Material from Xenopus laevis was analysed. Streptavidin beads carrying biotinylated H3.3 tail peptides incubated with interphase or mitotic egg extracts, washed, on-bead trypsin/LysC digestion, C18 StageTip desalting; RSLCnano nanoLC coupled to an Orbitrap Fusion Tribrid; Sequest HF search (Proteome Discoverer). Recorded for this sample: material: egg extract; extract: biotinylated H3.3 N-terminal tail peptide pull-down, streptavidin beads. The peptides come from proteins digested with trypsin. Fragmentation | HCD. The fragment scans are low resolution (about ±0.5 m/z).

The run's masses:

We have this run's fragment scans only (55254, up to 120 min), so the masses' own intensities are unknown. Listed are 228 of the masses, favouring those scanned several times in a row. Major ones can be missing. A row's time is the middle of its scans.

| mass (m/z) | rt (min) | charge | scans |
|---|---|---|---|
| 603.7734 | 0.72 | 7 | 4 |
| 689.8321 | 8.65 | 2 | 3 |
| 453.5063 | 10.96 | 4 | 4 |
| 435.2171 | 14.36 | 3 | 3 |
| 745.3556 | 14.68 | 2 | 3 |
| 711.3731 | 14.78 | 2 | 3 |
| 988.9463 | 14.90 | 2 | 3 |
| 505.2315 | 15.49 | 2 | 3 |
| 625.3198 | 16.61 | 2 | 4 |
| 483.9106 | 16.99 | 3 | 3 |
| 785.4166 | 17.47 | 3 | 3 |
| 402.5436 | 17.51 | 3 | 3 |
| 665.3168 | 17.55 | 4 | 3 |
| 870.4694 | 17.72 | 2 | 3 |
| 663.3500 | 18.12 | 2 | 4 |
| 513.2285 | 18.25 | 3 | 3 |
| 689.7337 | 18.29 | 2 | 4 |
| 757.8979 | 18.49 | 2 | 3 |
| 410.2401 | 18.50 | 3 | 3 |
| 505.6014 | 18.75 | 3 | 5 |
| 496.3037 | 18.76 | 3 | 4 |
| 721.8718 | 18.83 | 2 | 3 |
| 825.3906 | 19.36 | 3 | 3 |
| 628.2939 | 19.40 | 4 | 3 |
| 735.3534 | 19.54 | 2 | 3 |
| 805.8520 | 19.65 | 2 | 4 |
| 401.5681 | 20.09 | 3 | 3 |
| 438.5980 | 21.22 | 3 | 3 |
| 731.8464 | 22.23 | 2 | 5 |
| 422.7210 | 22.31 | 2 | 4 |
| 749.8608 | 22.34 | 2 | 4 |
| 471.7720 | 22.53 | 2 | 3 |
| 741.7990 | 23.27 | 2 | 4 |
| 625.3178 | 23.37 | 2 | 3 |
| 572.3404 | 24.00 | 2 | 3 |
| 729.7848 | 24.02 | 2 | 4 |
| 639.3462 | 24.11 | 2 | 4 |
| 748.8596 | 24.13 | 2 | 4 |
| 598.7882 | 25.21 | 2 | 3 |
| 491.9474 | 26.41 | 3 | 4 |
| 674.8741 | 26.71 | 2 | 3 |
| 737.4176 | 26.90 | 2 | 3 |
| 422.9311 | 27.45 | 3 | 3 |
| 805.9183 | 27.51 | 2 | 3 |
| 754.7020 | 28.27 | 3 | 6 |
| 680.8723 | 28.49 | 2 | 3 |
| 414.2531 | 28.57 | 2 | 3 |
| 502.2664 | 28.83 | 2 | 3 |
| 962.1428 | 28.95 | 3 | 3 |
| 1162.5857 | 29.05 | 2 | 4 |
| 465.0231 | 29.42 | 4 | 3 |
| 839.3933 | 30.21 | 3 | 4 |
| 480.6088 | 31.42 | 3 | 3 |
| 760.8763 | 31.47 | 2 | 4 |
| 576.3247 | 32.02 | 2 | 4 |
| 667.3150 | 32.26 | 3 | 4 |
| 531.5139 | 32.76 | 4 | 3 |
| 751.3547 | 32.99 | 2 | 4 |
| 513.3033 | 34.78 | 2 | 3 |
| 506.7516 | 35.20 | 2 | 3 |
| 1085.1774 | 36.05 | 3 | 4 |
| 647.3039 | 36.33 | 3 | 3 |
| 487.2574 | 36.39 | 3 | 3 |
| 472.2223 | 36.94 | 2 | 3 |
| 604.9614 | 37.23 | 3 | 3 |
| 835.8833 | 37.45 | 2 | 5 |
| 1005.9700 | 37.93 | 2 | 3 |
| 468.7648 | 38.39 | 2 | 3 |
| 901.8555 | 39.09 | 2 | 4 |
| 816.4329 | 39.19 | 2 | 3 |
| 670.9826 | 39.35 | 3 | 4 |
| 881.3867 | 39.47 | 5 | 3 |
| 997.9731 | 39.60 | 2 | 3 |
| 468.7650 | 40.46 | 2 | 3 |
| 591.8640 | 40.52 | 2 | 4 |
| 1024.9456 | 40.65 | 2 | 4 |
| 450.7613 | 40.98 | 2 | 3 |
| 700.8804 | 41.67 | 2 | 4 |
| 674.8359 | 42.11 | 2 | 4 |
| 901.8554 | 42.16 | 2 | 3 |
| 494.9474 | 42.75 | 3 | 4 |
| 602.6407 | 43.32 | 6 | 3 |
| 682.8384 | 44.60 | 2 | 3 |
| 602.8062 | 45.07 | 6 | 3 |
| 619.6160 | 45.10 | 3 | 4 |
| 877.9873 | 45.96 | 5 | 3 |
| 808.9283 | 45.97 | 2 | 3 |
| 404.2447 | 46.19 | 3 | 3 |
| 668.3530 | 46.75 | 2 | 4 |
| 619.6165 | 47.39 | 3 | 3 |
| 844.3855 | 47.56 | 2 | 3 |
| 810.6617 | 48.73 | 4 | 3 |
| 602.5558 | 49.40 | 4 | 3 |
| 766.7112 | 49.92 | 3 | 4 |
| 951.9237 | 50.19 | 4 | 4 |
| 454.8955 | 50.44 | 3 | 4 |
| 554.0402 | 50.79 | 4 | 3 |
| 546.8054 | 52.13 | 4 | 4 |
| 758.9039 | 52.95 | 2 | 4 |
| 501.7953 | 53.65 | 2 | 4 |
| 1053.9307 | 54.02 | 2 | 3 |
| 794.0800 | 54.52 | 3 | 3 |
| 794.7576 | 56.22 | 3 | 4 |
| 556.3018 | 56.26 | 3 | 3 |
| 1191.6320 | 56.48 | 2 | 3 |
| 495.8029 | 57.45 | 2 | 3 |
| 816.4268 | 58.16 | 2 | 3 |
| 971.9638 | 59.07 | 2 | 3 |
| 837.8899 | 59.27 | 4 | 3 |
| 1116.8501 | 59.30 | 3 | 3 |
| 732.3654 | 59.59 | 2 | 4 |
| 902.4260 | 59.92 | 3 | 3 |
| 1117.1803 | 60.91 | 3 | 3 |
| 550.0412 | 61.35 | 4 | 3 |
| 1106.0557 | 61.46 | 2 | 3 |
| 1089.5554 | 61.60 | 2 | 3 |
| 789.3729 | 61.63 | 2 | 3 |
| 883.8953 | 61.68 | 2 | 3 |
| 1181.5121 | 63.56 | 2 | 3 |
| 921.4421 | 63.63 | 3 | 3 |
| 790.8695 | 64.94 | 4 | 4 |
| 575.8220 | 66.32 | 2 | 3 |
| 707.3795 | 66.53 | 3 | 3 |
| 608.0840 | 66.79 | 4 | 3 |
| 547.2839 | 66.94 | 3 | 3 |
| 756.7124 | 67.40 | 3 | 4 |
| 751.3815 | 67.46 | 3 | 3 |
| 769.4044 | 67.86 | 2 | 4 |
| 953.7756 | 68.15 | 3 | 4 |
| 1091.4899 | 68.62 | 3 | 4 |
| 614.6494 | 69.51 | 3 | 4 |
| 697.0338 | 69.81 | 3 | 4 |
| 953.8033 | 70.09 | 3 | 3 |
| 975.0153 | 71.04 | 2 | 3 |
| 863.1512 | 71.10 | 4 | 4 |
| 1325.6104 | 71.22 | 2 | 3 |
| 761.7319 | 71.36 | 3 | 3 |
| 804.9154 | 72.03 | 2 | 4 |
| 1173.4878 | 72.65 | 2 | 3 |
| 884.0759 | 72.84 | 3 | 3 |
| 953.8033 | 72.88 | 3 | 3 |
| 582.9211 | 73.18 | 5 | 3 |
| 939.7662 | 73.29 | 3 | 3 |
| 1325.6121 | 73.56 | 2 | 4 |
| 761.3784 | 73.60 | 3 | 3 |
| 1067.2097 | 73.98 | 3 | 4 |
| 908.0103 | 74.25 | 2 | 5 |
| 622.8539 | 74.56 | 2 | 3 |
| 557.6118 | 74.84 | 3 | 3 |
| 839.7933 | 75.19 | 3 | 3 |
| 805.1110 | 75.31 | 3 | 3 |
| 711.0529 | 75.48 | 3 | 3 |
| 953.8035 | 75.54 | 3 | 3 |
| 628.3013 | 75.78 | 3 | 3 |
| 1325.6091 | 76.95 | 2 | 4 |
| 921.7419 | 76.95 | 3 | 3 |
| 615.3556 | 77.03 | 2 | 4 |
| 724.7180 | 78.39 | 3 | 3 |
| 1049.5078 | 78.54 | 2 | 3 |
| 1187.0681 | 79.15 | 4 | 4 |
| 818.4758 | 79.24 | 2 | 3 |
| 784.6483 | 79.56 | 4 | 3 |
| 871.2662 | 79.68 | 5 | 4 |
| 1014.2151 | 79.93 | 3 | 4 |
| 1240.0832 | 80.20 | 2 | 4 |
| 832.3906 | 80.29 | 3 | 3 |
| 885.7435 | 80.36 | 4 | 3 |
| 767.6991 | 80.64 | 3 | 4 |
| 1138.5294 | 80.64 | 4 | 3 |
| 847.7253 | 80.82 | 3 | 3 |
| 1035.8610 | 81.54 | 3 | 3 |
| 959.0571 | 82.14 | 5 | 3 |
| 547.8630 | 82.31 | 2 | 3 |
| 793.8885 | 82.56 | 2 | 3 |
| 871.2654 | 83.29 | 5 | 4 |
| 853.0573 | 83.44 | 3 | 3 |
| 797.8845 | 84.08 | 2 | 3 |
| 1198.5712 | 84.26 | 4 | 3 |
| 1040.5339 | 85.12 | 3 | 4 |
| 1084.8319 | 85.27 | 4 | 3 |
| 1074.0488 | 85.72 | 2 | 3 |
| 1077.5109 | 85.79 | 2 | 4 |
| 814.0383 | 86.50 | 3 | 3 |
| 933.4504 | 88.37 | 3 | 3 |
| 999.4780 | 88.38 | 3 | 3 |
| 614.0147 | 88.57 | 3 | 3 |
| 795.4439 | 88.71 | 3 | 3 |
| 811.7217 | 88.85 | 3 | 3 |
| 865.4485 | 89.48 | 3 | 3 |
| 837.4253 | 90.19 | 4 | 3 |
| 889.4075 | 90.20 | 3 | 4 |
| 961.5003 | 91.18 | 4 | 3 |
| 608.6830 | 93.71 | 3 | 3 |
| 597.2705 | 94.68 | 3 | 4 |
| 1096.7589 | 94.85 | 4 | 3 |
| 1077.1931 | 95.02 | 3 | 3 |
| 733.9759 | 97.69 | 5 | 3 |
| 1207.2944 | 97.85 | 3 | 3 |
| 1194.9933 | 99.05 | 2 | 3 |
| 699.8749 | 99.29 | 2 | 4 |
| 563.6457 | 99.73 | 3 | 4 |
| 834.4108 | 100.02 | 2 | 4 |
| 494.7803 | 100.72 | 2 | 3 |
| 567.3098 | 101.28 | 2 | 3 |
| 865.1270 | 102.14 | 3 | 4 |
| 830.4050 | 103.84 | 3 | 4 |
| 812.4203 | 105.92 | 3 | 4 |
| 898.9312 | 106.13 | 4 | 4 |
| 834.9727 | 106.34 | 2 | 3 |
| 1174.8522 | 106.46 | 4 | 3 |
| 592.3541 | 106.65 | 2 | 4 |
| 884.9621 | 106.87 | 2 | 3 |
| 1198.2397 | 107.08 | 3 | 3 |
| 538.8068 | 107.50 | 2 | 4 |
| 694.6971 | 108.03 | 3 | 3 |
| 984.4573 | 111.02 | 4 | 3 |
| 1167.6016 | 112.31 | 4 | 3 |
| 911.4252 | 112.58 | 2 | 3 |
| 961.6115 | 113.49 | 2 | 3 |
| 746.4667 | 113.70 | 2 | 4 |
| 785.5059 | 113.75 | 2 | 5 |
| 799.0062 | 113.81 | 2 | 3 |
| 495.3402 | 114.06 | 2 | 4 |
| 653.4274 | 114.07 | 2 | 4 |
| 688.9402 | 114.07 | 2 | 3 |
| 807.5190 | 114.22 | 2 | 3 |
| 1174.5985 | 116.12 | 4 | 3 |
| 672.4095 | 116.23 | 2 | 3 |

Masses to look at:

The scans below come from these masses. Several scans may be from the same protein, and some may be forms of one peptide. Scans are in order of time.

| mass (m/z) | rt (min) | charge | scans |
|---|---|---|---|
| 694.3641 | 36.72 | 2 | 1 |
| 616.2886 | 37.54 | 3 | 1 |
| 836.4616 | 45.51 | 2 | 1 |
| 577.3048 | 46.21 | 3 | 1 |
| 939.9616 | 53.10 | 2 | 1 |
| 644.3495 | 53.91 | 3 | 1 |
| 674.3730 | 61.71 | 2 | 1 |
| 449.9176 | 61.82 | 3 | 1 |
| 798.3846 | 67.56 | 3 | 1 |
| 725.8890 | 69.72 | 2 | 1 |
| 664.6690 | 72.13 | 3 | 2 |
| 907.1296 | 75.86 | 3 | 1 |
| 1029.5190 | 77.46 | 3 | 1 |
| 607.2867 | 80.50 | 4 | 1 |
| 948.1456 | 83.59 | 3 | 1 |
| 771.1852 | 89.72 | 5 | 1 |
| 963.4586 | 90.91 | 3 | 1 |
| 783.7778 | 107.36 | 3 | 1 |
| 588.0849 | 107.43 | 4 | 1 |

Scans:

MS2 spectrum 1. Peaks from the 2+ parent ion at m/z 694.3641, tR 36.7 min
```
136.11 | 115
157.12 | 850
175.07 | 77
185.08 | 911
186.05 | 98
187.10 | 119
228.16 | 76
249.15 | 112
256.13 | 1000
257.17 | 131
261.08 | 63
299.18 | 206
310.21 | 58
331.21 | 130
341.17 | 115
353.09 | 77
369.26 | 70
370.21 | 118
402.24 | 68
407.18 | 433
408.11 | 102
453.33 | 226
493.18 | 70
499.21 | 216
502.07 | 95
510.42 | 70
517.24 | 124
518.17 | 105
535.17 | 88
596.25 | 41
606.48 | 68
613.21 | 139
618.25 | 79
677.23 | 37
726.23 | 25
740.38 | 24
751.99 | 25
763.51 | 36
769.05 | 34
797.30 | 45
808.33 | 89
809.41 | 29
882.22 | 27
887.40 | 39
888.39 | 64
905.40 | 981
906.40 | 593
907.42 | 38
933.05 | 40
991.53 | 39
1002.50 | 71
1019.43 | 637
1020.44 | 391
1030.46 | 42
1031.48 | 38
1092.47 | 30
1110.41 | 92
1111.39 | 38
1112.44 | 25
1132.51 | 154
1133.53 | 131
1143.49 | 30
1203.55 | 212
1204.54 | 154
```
Marked peaks: b3+ = 256.13, y8+ = 905.40, b2+ = 185.08, a2+ = 157.12, y9+ = 1019.43, y8+ 13C = 906.40, y3+ = 407.18, y9+ 13C = 1020.44, y8++ = 453.33, y11+ = 1203.55, y11+ 13C = 1204.54, y10+ = 1132.51, y10+ 13C = 1133.53, y4-H2O+ = 517.24, Imm-Y = 136.11, a4+ = 341.17, y3+ 13C = 408.11, y7+ = 808.33, y4+ = 535.17, a3+ = 228.16, y9-NH3+ = 1002.50, b4+ = 369.26, y9++ = 510.42, y8-NH3+ = 888.39, y2+ = 310.21, y8-H2O+ = 887.40, b7-H2O+ = 677.23, y7+ 13C = 809.41
First choice: AIAINPDSAQPYK (secure, 99%)

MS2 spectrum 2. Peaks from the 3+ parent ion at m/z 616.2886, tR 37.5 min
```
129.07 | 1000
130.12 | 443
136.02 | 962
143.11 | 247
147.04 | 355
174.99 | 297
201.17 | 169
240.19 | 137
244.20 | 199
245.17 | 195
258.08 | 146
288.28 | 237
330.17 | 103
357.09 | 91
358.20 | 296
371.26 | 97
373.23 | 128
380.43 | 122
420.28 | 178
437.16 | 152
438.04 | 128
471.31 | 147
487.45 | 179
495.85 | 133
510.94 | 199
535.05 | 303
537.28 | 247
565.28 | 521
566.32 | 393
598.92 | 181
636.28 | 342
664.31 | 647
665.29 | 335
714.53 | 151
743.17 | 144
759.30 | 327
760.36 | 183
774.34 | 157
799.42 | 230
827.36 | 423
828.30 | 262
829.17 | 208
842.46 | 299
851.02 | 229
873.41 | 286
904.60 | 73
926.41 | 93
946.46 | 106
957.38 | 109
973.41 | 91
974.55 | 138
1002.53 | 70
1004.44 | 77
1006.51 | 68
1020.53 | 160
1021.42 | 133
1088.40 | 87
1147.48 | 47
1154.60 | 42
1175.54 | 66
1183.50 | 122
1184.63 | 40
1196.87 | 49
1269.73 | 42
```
Marked peaks: a1+ or y1-H2O+ = 129.07, Imm-Y = 136.02, b6+ = 664.31, b5+ = 565.28, b7+ = 827.36, y1+ = 147.04, a6+ = 636.28, b6+ 13C = 665.29, y7+ = 759.30, y5+ = 535.05, y8+ = 873.41, b7+ 13C = 828.30, a5+ = 537.28, a7+ = 799.42, b15++ = 851.02, y9++ = 510.94, y7+ 13C = 760.36, y4+ = 420.28, y9+ = 1020.53, y8++ = 437.16, b12++ = 714.53, b8+ = 974.55, y10+ = 1183.50, b8-NH3+ = 957.38, b9+ = 1088.40, y9-H2O+ = 1002.53, b10+ = 1175.54, a10+ = 1147.48, y10+ 13C = 1184.63
First choice: RGFGFVYFNSHDSADK (secure, 99%)

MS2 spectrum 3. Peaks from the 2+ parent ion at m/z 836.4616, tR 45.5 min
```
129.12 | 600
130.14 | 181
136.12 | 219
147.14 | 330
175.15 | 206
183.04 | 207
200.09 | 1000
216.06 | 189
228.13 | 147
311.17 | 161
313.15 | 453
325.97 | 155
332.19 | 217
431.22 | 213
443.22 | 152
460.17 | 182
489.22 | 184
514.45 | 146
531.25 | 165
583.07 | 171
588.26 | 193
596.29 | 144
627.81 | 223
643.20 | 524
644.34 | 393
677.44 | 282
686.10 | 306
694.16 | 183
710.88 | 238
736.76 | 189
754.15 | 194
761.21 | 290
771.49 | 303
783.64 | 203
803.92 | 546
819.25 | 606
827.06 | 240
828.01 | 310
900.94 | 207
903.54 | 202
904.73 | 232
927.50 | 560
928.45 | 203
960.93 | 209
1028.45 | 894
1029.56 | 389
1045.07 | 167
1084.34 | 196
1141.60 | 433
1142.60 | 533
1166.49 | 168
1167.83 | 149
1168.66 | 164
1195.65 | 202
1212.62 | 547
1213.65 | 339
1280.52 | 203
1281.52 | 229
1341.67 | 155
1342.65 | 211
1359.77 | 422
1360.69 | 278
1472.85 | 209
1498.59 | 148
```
Marked peaks: b2+ = 200.09, y9+ = 1028.45, y1-H2O+ = 129.12, y8+ = 927.50, y11+ = 1212.62, y5+ = 643.20, b3+ = 313.15, y10+ = 1141.60, y12+ = 1359.77, y11+ 13C = 1213.65, y1+ = 147.14, y6+ = 771.49, y12+ 13C = 1360.69, y3+ = 431.22, y12-NH3+ = 1342.65, y13+ = 1472.85, b2-NH3+ = 183.04, y8+ 13C = 928.45, y11-NH3+ = 1195.65, b4+ = 460.17, b5+ = 531.25, y12-H2O+ = 1341.67, b4-NH3+ = 443.22
First choice: AQLFALTGVQPDRQK (secure, 99%)

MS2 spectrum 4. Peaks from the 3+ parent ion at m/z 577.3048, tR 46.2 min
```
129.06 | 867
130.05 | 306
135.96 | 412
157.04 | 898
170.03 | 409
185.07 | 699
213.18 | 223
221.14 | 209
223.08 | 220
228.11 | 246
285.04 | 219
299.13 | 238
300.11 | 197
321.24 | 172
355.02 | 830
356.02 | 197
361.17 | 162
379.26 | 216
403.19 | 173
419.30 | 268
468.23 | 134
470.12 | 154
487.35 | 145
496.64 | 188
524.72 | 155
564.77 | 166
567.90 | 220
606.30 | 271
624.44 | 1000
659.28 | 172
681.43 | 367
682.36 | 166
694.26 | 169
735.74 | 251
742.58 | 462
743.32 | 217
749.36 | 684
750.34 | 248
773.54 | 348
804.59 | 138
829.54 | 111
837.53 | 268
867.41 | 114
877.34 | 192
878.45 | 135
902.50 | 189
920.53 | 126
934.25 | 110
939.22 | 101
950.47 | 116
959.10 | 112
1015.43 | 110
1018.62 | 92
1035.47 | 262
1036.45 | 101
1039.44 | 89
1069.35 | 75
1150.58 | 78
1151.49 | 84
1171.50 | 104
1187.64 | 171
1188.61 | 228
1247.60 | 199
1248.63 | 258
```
Relative to scan 1, this peptide measures about 342.18 Da heavier. Recurring here: scan 1's b2+. Shifted by that mass, divided by the ion's charge: that scan's y3+ to 749.36 (y5+ here), y4+ to 877.34 (y6+ here), y7+ to 1150.58 (y9+ here), y8+ to 1247.60 (y10+ here), y8++ to 624.44 (y10++ here).
Marked peaks: y10++ = 624.44, a2+ or y1-H2O+ = 157.04, b2+ = 185.07, y5+ = 749.36, Imm-Y = 135.96, y11++ = 681.43, y13++ = 773.54, y8+ = 1035.47, y5+ 13C = 750.34, a3+ = 228.11, y10+ = 1247.60, y6+ = 877.34, y2+ = 361.17, y6+ 13C = 878.45, y8+ 13C = 1036.45, y9+ = 1150.58
First choice: AIAINPDSAQPYKWR (secure, 99%)

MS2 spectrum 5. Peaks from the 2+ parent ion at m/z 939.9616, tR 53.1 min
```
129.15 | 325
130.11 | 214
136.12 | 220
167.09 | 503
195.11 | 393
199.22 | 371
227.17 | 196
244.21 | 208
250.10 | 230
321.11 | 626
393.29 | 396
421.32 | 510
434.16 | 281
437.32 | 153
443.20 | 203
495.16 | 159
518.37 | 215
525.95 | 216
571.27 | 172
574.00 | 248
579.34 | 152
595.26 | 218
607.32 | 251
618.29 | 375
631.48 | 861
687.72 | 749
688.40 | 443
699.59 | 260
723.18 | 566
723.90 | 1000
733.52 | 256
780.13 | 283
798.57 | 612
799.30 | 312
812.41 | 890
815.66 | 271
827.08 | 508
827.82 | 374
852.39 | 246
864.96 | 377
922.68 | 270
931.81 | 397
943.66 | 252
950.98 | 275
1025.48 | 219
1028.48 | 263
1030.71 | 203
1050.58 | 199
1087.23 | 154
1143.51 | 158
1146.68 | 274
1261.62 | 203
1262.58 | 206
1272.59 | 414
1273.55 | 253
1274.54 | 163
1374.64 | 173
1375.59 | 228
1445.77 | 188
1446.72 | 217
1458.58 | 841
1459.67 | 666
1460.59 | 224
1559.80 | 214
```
Marked peaks: b11++ = 631.48, y13+ = 1458.58, b12++ = 687.72, y13+ 13C = 1459.67, y3+ = 321.11, y14++ = 798.57, b4+ = 421.32, y15++ = 827.08, y12+ = 1272.59, y6+ = 618.29, a2+ = 199.22, y4+ = 434.16, y10+ = 1028.48, y7+ = 733.52, y12+ 13C = 1273.55, b5+ = 607.32, y8-H2O+ = 852.39, y2+ = 250.10, b11+ = 1261.62, b2+ = 227.17, b13+ = 1445.77, b12+ = 1374.64, y11+ = 1143.51, a5+ = 579.34
First choice: LLGHWEDSAHDLAIACK (secure, 99%)

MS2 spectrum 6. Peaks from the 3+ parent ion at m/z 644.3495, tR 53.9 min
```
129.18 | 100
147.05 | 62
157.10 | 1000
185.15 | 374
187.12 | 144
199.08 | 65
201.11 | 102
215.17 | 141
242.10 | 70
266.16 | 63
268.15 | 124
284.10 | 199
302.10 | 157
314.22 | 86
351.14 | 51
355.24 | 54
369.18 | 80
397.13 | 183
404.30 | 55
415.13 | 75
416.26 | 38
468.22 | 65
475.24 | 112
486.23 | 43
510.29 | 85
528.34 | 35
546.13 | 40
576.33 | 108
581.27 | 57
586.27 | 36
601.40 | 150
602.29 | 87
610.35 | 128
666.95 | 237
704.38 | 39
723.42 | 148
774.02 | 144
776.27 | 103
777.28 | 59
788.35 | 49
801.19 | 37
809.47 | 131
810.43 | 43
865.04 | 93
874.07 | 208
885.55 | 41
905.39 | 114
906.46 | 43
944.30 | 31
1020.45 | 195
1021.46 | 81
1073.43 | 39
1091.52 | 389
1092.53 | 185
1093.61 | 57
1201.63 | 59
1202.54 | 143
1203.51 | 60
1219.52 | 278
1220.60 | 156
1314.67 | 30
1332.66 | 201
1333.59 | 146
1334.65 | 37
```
Marked peaks: a2+ = 157.10, y10+ = 1091.52, b2+ = 185.15, y11+ = 1219.52, y12++ = 666.95, y16++ = 874.07, y12+ = 1332.66, y9+ = 1020.45, y10+ 13C = 1092.53, y11+ 13C = 1220.60, y11-H2O++ = 601.40, y13++ = 723.42, y12+ 13C = 1333.59, y14++ = 774.02, y11-NH3+ = 1202.54, y15++ = 809.47, y11++ = 610.35, y8+ = 905.39, y4+ = 475.24, y5+ = 576.33, y7+ = 776.27, y16-H2O++ = 865.04, b3+ = 314.22, y9+ 13C = 1021.46, b5-H2O+ = 468.22, y1+ = 147.05, y11-NH3+ 13C = 1203.51, y7+ 13C = 777.28, y11-H2O+ = 1201.63, b6-H2O+ = 581.27, y3+ = 404.30, b5+ = 486.23, y8+ 13C = 906.46, y10++ = 546.13, y12-H2O+ = 1314.67
First choice: AIEATILQADESLTAKEK (secure, 99%)

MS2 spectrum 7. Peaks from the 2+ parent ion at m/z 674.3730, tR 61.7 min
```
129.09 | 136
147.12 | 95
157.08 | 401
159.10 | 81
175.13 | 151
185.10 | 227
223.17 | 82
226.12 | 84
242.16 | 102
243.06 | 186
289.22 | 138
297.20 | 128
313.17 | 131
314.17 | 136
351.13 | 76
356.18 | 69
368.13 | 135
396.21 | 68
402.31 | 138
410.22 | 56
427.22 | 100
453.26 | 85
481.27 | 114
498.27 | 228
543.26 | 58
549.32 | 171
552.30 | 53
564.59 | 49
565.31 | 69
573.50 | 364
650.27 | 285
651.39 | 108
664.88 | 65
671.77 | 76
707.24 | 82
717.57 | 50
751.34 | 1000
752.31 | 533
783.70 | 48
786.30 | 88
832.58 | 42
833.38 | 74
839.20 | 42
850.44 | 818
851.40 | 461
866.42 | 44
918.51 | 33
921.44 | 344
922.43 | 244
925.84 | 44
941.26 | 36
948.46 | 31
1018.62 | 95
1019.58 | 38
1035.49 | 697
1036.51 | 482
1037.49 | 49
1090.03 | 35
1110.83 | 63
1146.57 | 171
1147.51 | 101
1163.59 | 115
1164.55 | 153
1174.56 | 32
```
Marked peaks: y6+ = 751.34, y7+ = 850.44, y9+ = 1035.49, y6+ 13C = 752.31, y9+ 13C = 1036.51, y7+ 13C = 851.40, a2+ = 157.08, y10-H2O++ = 573.50, y8+ = 921.44, y5+ = 650.27, y8+ 13C = 922.43, b5+ = 498.27, b2+ = 185.10, y4+ = 549.32, y10-NH3+ = 1146.57, y1+ = 175.13, y2+ = 289.22, y3+ = 402.31, b3+ = 313.17, y10+ = 1163.59, b5-NH3+ = 481.27, y5+ 13C = 651.39, y10-NH3+ 13C = 1147.51, b4+ = 427.22, y7-NH3+ = 833.38, b4-NH3+ = 410.22, y7-H2O+ = 832.58, a9+ = 918.51
First choice: ALQNAVTTFLNR (secure, 99%)

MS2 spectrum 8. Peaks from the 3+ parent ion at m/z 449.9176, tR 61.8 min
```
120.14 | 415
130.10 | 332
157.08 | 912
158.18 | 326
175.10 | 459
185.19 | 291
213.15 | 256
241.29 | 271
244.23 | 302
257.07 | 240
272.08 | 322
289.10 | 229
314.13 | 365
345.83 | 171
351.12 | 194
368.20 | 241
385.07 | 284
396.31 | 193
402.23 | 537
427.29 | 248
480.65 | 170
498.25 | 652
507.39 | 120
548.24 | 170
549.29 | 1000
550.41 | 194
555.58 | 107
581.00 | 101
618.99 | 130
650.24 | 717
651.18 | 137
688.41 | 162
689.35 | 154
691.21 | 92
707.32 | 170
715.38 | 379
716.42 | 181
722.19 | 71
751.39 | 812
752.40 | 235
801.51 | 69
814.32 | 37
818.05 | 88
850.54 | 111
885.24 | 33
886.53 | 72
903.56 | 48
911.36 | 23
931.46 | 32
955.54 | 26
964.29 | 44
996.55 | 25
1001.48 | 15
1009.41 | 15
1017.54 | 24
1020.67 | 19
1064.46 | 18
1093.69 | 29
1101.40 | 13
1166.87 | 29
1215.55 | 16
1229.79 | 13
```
The same neutral mass as scan 7, in a different charge state and at about the same time. Shared peaks include scan 7's b5+, y1+, y2+, y3+, y4+, y5+, y6+ and y7+.
Marked peaks: y4+ = 549.29, a2+ or y1-H2O+ = 157.08, y6+ = 751.39, y5+ = 650.24, b5+ = 498.25, y3+ = 402.23, y1+ = 175.10, Imm-F = 120.14, y2-NH3+ = 272.08, b2+ = 185.19, b4+ = 427.29, y6+ 13C = 752.40, y2+ = 289.10, y4+ 13C = 550.41, y5+ 13C = 651.18, y7+ = 850.54, y8-H2O+ = 903.56, y9-H2O+ = 1017.54
First choice: ALQNAVTTFLNR (secure, 99%)

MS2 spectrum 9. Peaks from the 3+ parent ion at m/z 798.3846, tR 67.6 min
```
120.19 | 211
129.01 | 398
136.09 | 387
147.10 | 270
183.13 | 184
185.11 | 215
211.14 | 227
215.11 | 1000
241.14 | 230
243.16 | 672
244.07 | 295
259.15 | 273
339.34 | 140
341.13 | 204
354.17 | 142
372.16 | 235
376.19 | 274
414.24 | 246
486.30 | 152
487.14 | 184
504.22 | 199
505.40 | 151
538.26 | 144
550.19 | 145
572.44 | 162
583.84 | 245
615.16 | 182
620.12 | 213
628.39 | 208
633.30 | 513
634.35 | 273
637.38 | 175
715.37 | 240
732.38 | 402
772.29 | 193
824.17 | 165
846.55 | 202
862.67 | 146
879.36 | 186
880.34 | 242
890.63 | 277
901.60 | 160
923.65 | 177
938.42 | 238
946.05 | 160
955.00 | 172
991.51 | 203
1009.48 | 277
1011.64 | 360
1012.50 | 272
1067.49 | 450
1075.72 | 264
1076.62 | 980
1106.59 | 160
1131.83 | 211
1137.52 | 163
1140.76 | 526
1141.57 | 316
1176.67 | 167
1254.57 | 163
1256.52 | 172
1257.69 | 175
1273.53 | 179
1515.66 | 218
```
Marked peaks: a2+ = 215.11, b2+ = 243.16, y18++ = 1140.76, y5+ = 633.30, y17-H2O++ or y17-NH3++ = 1067.49, y6+ = 732.38, y1-H2O+ = 129.01, y16++ = 1011.64, b16++ = 1009.48, y14++ = 890.63, y3+ = 376.19, y5+ 13C = 634.35, y1+ = 147.10, y6-NH3+ or a6+ = 715.37, b3+ = 372.16, Imm-F = 120.19, y8-NH3+ = 991.51, y4+ = 504.22, y7+ = 879.36, b10+ = 1256.52, y15++ = 955.00, y9+ = 1137.52, y4-H2O+ = 486.30, b3-H2O+ = 354.17
First choice: LEELEERDLEEEFVEQTQK (secure, 99%)

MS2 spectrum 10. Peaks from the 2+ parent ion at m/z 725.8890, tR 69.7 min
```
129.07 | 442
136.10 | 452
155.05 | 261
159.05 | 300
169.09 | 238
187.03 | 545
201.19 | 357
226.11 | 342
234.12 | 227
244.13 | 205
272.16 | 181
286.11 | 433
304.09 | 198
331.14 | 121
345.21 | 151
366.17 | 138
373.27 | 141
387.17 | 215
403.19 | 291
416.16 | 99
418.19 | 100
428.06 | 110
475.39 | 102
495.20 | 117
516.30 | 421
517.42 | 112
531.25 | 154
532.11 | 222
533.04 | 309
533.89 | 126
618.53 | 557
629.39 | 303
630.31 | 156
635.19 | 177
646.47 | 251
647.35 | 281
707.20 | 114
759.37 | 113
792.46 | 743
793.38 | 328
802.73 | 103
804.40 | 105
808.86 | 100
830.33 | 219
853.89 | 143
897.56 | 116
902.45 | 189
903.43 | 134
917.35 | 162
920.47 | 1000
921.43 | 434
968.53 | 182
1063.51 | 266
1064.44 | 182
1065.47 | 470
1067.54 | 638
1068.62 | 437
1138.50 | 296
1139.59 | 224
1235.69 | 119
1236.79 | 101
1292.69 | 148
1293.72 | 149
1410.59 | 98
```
Marked peaks: y7+ = 920.47, y6+ = 792.46, y8+ = 1067.54, y10++ = 618.53, Imm-Y = 136.10, y8+ 13C = 1068.62, y7+ 13C = 921.43, y2-H2O+ = 286.11, y4+ = 516.30, y6+ 13C = 793.38, y5+ = 629.39, b2+ = 159.05, y9+ = 1138.50, y3+ = 403.19, y11++ = 647.35, y9+ 13C = 1139.59, y2+ = 304.09, y7-H2O+ = 902.45, b9-H2O+ = 917.35, y5+ 13C = 630.31, b6+ = 531.25, y11+ 13C = 1293.72, y11+ = 1292.69, b5-H2O+ = 366.17, y10+ = 1235.69, y4+ 13C = 517.42, b8-H2O+ = 804.40, y10+ 13C = 1236.79
First choice: SAGPAFQYILVER (secure, 99%)

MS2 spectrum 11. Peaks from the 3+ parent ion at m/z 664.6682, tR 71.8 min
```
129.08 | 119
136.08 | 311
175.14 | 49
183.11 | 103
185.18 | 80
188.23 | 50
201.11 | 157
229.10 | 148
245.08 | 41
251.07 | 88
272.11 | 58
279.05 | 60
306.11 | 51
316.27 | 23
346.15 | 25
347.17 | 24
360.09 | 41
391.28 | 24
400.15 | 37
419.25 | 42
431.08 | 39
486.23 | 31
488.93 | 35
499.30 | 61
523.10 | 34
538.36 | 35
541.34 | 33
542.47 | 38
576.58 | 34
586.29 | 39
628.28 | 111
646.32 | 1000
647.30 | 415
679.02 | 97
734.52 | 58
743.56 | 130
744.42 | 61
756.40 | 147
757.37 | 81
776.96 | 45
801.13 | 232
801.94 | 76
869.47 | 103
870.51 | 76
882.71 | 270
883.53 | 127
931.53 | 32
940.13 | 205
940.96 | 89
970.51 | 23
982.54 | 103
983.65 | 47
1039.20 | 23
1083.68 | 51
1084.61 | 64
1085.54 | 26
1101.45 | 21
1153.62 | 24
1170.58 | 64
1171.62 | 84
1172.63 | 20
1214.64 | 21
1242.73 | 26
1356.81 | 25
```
Marked peaks: Imm-Y = 136.08, y15++ = 882.71, y14++ = 801.13, y16++ = 940.13, a2+ = 201.11, b2+ = 229.10, y6+ = 756.40, y13++ = 743.56, y5+ = 628.28, y7+ = 869.47, y8+ = 982.54, y12++ = 679.02, y6+ 13C = 757.37, y10+ = 1170.58, y4+ = 499.30, y2+ = 272.11, y9+ = 1083.68, y1+ = 175.14, y8+ 13C = 983.65, y9++ = 542.47, y3+ = 400.15, y12+ = 1356.81, y10-NH3+ = 1153.62
First choice: LDYDEDASTLLKEVQPR (secure, 99%)

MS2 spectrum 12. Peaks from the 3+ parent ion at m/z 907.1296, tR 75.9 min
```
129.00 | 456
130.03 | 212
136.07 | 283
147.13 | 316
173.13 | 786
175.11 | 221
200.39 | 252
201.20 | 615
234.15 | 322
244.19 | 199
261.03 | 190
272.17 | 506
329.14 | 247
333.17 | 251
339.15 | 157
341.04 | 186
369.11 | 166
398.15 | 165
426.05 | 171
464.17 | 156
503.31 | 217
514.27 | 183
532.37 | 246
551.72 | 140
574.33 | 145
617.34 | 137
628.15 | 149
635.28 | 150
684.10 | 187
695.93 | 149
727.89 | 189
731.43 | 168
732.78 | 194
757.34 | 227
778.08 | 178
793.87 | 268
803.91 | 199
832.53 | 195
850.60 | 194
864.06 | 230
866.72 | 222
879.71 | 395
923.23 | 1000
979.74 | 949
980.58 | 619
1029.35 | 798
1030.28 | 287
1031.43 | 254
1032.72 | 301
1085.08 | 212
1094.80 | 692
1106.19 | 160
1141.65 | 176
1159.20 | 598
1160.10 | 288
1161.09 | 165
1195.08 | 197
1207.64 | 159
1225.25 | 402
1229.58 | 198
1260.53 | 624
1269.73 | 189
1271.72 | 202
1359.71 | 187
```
Marked peaks: y18++ = 923.23, y19++ = 979.74, y20++ = 1029.35, a2+ = 173.13, y21++ = 1094.80, y24++ = 1260.53, b2+ = 201.20, y22++ = 1159.20, b3+ = 272.17, y17++ = 879.71, y2+ = 234.15, y1+ = 147.13, y15++ = 793.87, y3+ = 333.17, b5+ = 532.37, y5+ = 503.31, a3+ = 244.19, y12+ = 1229.58, b5-H2O+ = 514.27, y11-NH3+ = 1141.65, a6+ = 635.28, y6+ = 574.33
First choice: SLAMEMVLSGDRISAQEAQQAGLVSK (secure, 99%)

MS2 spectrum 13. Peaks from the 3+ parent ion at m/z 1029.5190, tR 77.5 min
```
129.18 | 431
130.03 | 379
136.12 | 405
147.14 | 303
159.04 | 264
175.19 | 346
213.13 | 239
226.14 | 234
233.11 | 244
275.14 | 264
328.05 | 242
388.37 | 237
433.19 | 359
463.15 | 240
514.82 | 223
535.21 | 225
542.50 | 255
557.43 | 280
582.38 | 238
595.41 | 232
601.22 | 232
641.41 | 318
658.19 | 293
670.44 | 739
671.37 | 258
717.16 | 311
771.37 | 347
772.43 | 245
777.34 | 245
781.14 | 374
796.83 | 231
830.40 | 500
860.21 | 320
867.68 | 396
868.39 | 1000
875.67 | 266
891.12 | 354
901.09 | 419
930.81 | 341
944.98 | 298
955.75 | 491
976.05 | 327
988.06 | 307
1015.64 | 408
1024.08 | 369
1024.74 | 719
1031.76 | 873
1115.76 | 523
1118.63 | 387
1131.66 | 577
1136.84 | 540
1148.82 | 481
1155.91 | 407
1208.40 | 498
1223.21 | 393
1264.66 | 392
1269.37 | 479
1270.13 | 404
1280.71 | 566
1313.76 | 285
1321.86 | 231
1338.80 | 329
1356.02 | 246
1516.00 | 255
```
Marked peaks: no assignments
First choice: no peptide assigned

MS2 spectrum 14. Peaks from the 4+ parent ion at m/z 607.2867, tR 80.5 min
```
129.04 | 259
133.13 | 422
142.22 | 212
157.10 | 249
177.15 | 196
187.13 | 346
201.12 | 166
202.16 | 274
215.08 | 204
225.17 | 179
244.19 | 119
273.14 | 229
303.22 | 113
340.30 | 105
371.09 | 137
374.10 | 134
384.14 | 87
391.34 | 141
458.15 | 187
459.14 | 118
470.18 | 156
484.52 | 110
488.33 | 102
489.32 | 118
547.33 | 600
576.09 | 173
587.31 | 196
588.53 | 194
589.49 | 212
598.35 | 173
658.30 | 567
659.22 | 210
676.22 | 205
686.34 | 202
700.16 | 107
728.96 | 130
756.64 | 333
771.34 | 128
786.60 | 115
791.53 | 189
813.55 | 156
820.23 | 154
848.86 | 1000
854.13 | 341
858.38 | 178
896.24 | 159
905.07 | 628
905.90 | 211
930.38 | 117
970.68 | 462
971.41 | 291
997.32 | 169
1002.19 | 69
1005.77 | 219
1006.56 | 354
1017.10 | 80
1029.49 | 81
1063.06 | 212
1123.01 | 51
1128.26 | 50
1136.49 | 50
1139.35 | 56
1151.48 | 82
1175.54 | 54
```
Marked peaks: y15++ = 848.86, y16++ = 905.07, y6+ = 658.30, y17++ = 970.68, a2+ = 187.13, y9-H2O+ = 971.41, y1-H2O+ = 129.04, y19++ = 1063.06, y6+ 13C = 659.22, b2+ = 215.08, y5+ = 587.31, y14++ = 791.53, y4+ = 458.15, y8+ = 858.38, b5-NH3+ or y12+++ = 470.18, y3+ = 371.09, y7+ = 771.34, b11+ = 1175.54, y10+ = 1136.49
First choice: ITSNAMINACRDFMSLAESHSK (secure, 99%)

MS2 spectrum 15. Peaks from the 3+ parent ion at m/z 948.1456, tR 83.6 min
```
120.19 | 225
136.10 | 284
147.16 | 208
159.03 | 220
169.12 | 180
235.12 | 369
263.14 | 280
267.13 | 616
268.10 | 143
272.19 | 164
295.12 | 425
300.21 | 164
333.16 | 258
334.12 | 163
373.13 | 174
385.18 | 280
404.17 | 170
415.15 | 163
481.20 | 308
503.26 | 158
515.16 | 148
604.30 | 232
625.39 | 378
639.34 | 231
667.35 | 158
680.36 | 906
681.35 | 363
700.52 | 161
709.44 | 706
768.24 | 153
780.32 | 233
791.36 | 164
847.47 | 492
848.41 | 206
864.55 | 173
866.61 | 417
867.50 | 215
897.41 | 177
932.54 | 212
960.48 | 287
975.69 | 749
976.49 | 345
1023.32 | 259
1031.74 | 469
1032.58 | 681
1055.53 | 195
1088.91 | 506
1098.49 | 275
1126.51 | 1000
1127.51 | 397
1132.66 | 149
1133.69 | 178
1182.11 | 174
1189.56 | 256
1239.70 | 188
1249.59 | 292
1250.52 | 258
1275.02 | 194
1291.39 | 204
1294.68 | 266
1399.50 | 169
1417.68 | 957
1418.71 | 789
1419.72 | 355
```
Marked peaks: y13+ = 1417.68, y6+ = 680.36, y13+ 13C = 1418.71, y19++ = 975.69, y13++ = 709.44, a2+ = 267.13, y21++ = 1088.91, y20++ = 1031.74, b2+ = 295.12, y17++ = 866.61, y11++ = 625.39, y6+ 13C = 681.35, b4+ = 481.20, y11+ = 1249.59, y3+ = 385.18, y11+ 13C = 1250.52, b6+ = 780.32, Imm-W = 159.03, y1+ = 147.16, y24++ = 1275.02, y22++ = 1182.11, y7-H2O+ = 791.36, y13-H2O++ = 700.52, b5+ = 667.35
First choice: FFADWLISMGASVPAPTNKEPPTHTK (probable, 90%)

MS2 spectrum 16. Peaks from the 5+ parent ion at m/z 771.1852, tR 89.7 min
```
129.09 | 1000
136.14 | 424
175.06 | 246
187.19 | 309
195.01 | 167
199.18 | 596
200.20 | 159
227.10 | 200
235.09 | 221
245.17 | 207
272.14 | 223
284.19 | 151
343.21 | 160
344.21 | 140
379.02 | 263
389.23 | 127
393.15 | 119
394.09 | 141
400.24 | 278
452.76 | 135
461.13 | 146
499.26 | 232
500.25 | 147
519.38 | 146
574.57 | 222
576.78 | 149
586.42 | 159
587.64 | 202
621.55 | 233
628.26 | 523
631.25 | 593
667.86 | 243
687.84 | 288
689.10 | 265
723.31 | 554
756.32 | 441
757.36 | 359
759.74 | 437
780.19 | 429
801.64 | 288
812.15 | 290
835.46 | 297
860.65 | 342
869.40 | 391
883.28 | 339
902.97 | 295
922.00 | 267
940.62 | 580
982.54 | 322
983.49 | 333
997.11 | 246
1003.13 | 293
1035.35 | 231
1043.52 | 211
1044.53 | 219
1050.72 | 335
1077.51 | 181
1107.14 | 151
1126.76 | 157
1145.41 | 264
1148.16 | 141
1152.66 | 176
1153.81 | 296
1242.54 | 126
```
Compared with scan 11, the neutral mass is about 1859.91 Da heavier. The peaks in common include that scan's y1+, y2+, y3+, y4+, y5+, y6+, y7+ and y8+.
Marked peaks: a2+ = 199.18, b11++ = 631.25, b13++ = 723.31, y5+ = 628.26, y6+ = 756.32, b14++ = 780.19, Imm-Y = 136.14, y7+ = 869.40, y8+ = 982.54, y24+++ = 902.97, b12++ = 687.84, y3+ = 400.24, b17-H2O++ = 922.00, y1+ = 175.06, y4+ = 499.26, y2+ = 272.14, b2+ = 227.10, y10-H2O+ = 1152.66, b20++ = 1126.76, b3+ = 284.19, a4+ = 393.15
First choice: LLGHWEDSAHDLAIACKLDYDEDASTLLKEVQPR (secure, 99%)

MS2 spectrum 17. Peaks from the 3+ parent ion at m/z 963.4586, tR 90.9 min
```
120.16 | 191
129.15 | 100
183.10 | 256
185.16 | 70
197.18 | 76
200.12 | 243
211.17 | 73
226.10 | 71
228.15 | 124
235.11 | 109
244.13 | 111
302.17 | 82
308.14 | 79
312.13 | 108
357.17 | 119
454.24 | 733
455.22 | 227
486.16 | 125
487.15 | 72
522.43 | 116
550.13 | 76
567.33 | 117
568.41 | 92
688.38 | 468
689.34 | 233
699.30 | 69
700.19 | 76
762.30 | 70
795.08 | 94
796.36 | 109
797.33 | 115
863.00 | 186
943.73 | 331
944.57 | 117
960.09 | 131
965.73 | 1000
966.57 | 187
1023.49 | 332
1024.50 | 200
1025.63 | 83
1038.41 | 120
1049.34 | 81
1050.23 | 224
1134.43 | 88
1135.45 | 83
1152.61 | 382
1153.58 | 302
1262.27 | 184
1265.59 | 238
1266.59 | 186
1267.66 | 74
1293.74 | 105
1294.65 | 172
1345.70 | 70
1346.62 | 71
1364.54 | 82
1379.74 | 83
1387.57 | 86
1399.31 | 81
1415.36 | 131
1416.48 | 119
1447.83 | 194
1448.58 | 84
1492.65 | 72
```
Marked peaks: y4+ = 454.24, y6+ = 688.38, y10+ = 1152.61, y9+ = 1023.49, y10+ 13C = 1153.58, a2+ = 200.12, y11+ = 1265.59, y6+ 13C = 689.34, y4+ 13C = 455.22, y9+ 13C = 1024.50, Imm-F = 120.16, b2+ = 228.15, y18++ = 1038.41, y3+ or b3+ = 357.17, b5-NH3+ or b10++ = 567.33, b7-NH3+ = 797.33, b7-H2O+ = 796.36, y1-H2O+ = 129.15, y10-H2O+ = 1134.43, b2-NH3+ = 211.17, b13-H2O+ = 1492.65, b12-NH3+ = 1346.62, b6+ = 699.30
First choice: QVENIDDFTADDFLIEGYDPHPPIK (probable, 90%)

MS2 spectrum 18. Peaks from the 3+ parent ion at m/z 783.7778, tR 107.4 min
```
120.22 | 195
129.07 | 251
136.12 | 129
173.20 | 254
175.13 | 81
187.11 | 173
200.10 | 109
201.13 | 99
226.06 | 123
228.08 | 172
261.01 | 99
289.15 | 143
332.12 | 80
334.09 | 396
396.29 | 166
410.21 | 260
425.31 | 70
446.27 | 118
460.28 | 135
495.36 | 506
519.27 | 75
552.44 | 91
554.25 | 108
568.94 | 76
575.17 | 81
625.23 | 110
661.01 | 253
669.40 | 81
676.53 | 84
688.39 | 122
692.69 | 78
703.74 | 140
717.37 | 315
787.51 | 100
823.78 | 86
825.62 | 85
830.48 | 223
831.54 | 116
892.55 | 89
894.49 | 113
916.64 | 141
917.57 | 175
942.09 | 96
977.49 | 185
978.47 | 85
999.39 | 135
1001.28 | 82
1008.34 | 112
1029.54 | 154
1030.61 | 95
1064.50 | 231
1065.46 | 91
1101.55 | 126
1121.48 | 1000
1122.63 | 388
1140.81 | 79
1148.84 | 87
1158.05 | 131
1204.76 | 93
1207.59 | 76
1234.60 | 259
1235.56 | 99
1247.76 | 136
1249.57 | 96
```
Marked peaks: b9++ = 495.36, b13++ = 717.37, b7++ = 410.21, b12++ = 661.01, y1-H2O+ = 129.07, Imm-F = 120.22, b2+ = 228.08, y9+ = 1029.54, y8+ = 916.64, y11+ = 1247.76, y6+ = 688.39, y4+ = 446.27, b11++ = 625.23, a2+ = 200.10, y7+ = 787.51, b11+ = 1249.57, y9+ 13C = 1030.61, y5+ = 575.17
First choice: INDKNPHVAIFALEVLESIVK (secure, 99%)

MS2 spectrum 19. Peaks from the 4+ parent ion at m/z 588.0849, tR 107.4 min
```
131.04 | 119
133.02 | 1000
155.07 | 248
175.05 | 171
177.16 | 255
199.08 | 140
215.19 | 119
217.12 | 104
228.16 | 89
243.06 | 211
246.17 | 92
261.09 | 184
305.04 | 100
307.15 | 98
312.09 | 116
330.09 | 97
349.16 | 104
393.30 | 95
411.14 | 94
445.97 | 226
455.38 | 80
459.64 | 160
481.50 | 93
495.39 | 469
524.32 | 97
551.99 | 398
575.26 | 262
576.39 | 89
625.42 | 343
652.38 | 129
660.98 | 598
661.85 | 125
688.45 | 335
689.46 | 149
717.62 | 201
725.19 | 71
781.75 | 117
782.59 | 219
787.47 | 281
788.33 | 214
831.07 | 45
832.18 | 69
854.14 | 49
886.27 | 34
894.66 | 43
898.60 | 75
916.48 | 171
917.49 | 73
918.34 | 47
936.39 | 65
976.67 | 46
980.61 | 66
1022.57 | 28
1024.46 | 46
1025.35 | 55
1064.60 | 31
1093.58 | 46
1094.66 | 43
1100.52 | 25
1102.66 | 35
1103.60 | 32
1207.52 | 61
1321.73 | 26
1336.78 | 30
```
The same neutral mass as scan 18, at another charge and at about the same time. The peaks in common include that scan's b9++, b11++, b12++, b13++, y5+, y6+, y7+ and y8+.
Marked peaks: b12++ = 660.98, b9++ = 495.39, b10++ = 551.99, b11++ = 625.42, y6+ = 688.45, y7+ = 787.47, y5+ = 575.26, b13++ = 717.62, y8+ = 916.48, b8++ = 459.64, y6+ 13C = 689.46, b14++ = 781.75, y2+ = 246.17, y5+ 13C = 576.39, b2+ or y2-H2O+ = 228.16, y8-H2O+ = 898.60, y8+ 13C = 917.49, y10+ = 1100.52
First choice: INDKNPHVAIFALEVLESIVK (secure, 99%)

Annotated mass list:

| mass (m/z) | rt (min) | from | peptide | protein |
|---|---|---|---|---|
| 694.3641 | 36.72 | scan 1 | AIAINPDSAQPYK | st13.S |
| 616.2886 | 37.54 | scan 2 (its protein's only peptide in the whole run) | RGFGFVYFNSHDSADK | hnrnpa0.L (rests on one peptide) |
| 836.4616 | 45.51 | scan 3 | AQLFALTGVQPDRQK | usp14.S |
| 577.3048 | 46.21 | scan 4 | AIAINPDSAQPYKWR | st13.S |
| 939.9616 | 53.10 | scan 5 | LLGHWEDSAHDLAIACK | st13.S |
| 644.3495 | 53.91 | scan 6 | AIEATILQADESLTAKEK | GB1/RHD3-type G domain-containing protein (Q6DCG7) |
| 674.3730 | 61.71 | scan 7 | ALQNAVTTFLNR | hgs.L |
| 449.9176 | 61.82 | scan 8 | ALQNAVTTFLNR | hgs.L |
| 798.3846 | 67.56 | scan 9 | LEELEERDLEEEFVEQTQK | GB1/RHD3-type G domain-containing protein (Q6DCG7) |
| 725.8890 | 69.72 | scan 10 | SAGPAFQYILVER | echs1.L |
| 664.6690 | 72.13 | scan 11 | LDYDEDASTLLKEVQPR | st13.S |
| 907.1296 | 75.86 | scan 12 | SLAMEMVLSGDRISAQEAQQAGLVSK | echs1.L |
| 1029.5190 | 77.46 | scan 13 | no label | - |
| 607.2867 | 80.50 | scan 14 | ITSNAMINACRDFMSLAESHSK | osbp.L |
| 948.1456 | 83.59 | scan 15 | FFADWLISMGASVPAPTNKEPPTHTK | st13.S |
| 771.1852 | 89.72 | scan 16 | LLGHWEDSAHDLAIACKLDYDEDASTLLKEVQPR | st13.S |
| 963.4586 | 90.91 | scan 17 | QVENIDDFTADDFLIEGYDPHPPIK | tyms.L |
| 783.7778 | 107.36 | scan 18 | INDKNPHVAIFALEVLESIVK | hgs.L |
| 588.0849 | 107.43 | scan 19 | INDKNPHVAIFALEVLESIVK | hgs.L |

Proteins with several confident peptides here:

- Scans 1, 4, 5, 11, 15 and 16: 6 peptides of MGC78939 protein (st13.S, Q6DEC8). These scans cover residues 30-55, 172-186 and 192-225 of its 379 residues.
- Scans 6 and 9: 2 peptides of GB1/RHD3-type G domain-containing protein (Q6DCG7). These scans cover residues 249-267 and 470-487 of its 587 residues.
- Scans 7, 8, 18 and 19: 2 peptides of Hepatocyte growth factor-regulated tyrosine kinase substrate (hgs.L, Q7ZX24). These scans cover residues 53-73 and 388-399 of its 751 residues.
- Scans 10 and 12: 2 peptides of Enoyl-CoA hydratase, mitochondrial (echs1.L, A0A974HBP8). These scans cover residues 24-36 and 182-207 of its 286 residues.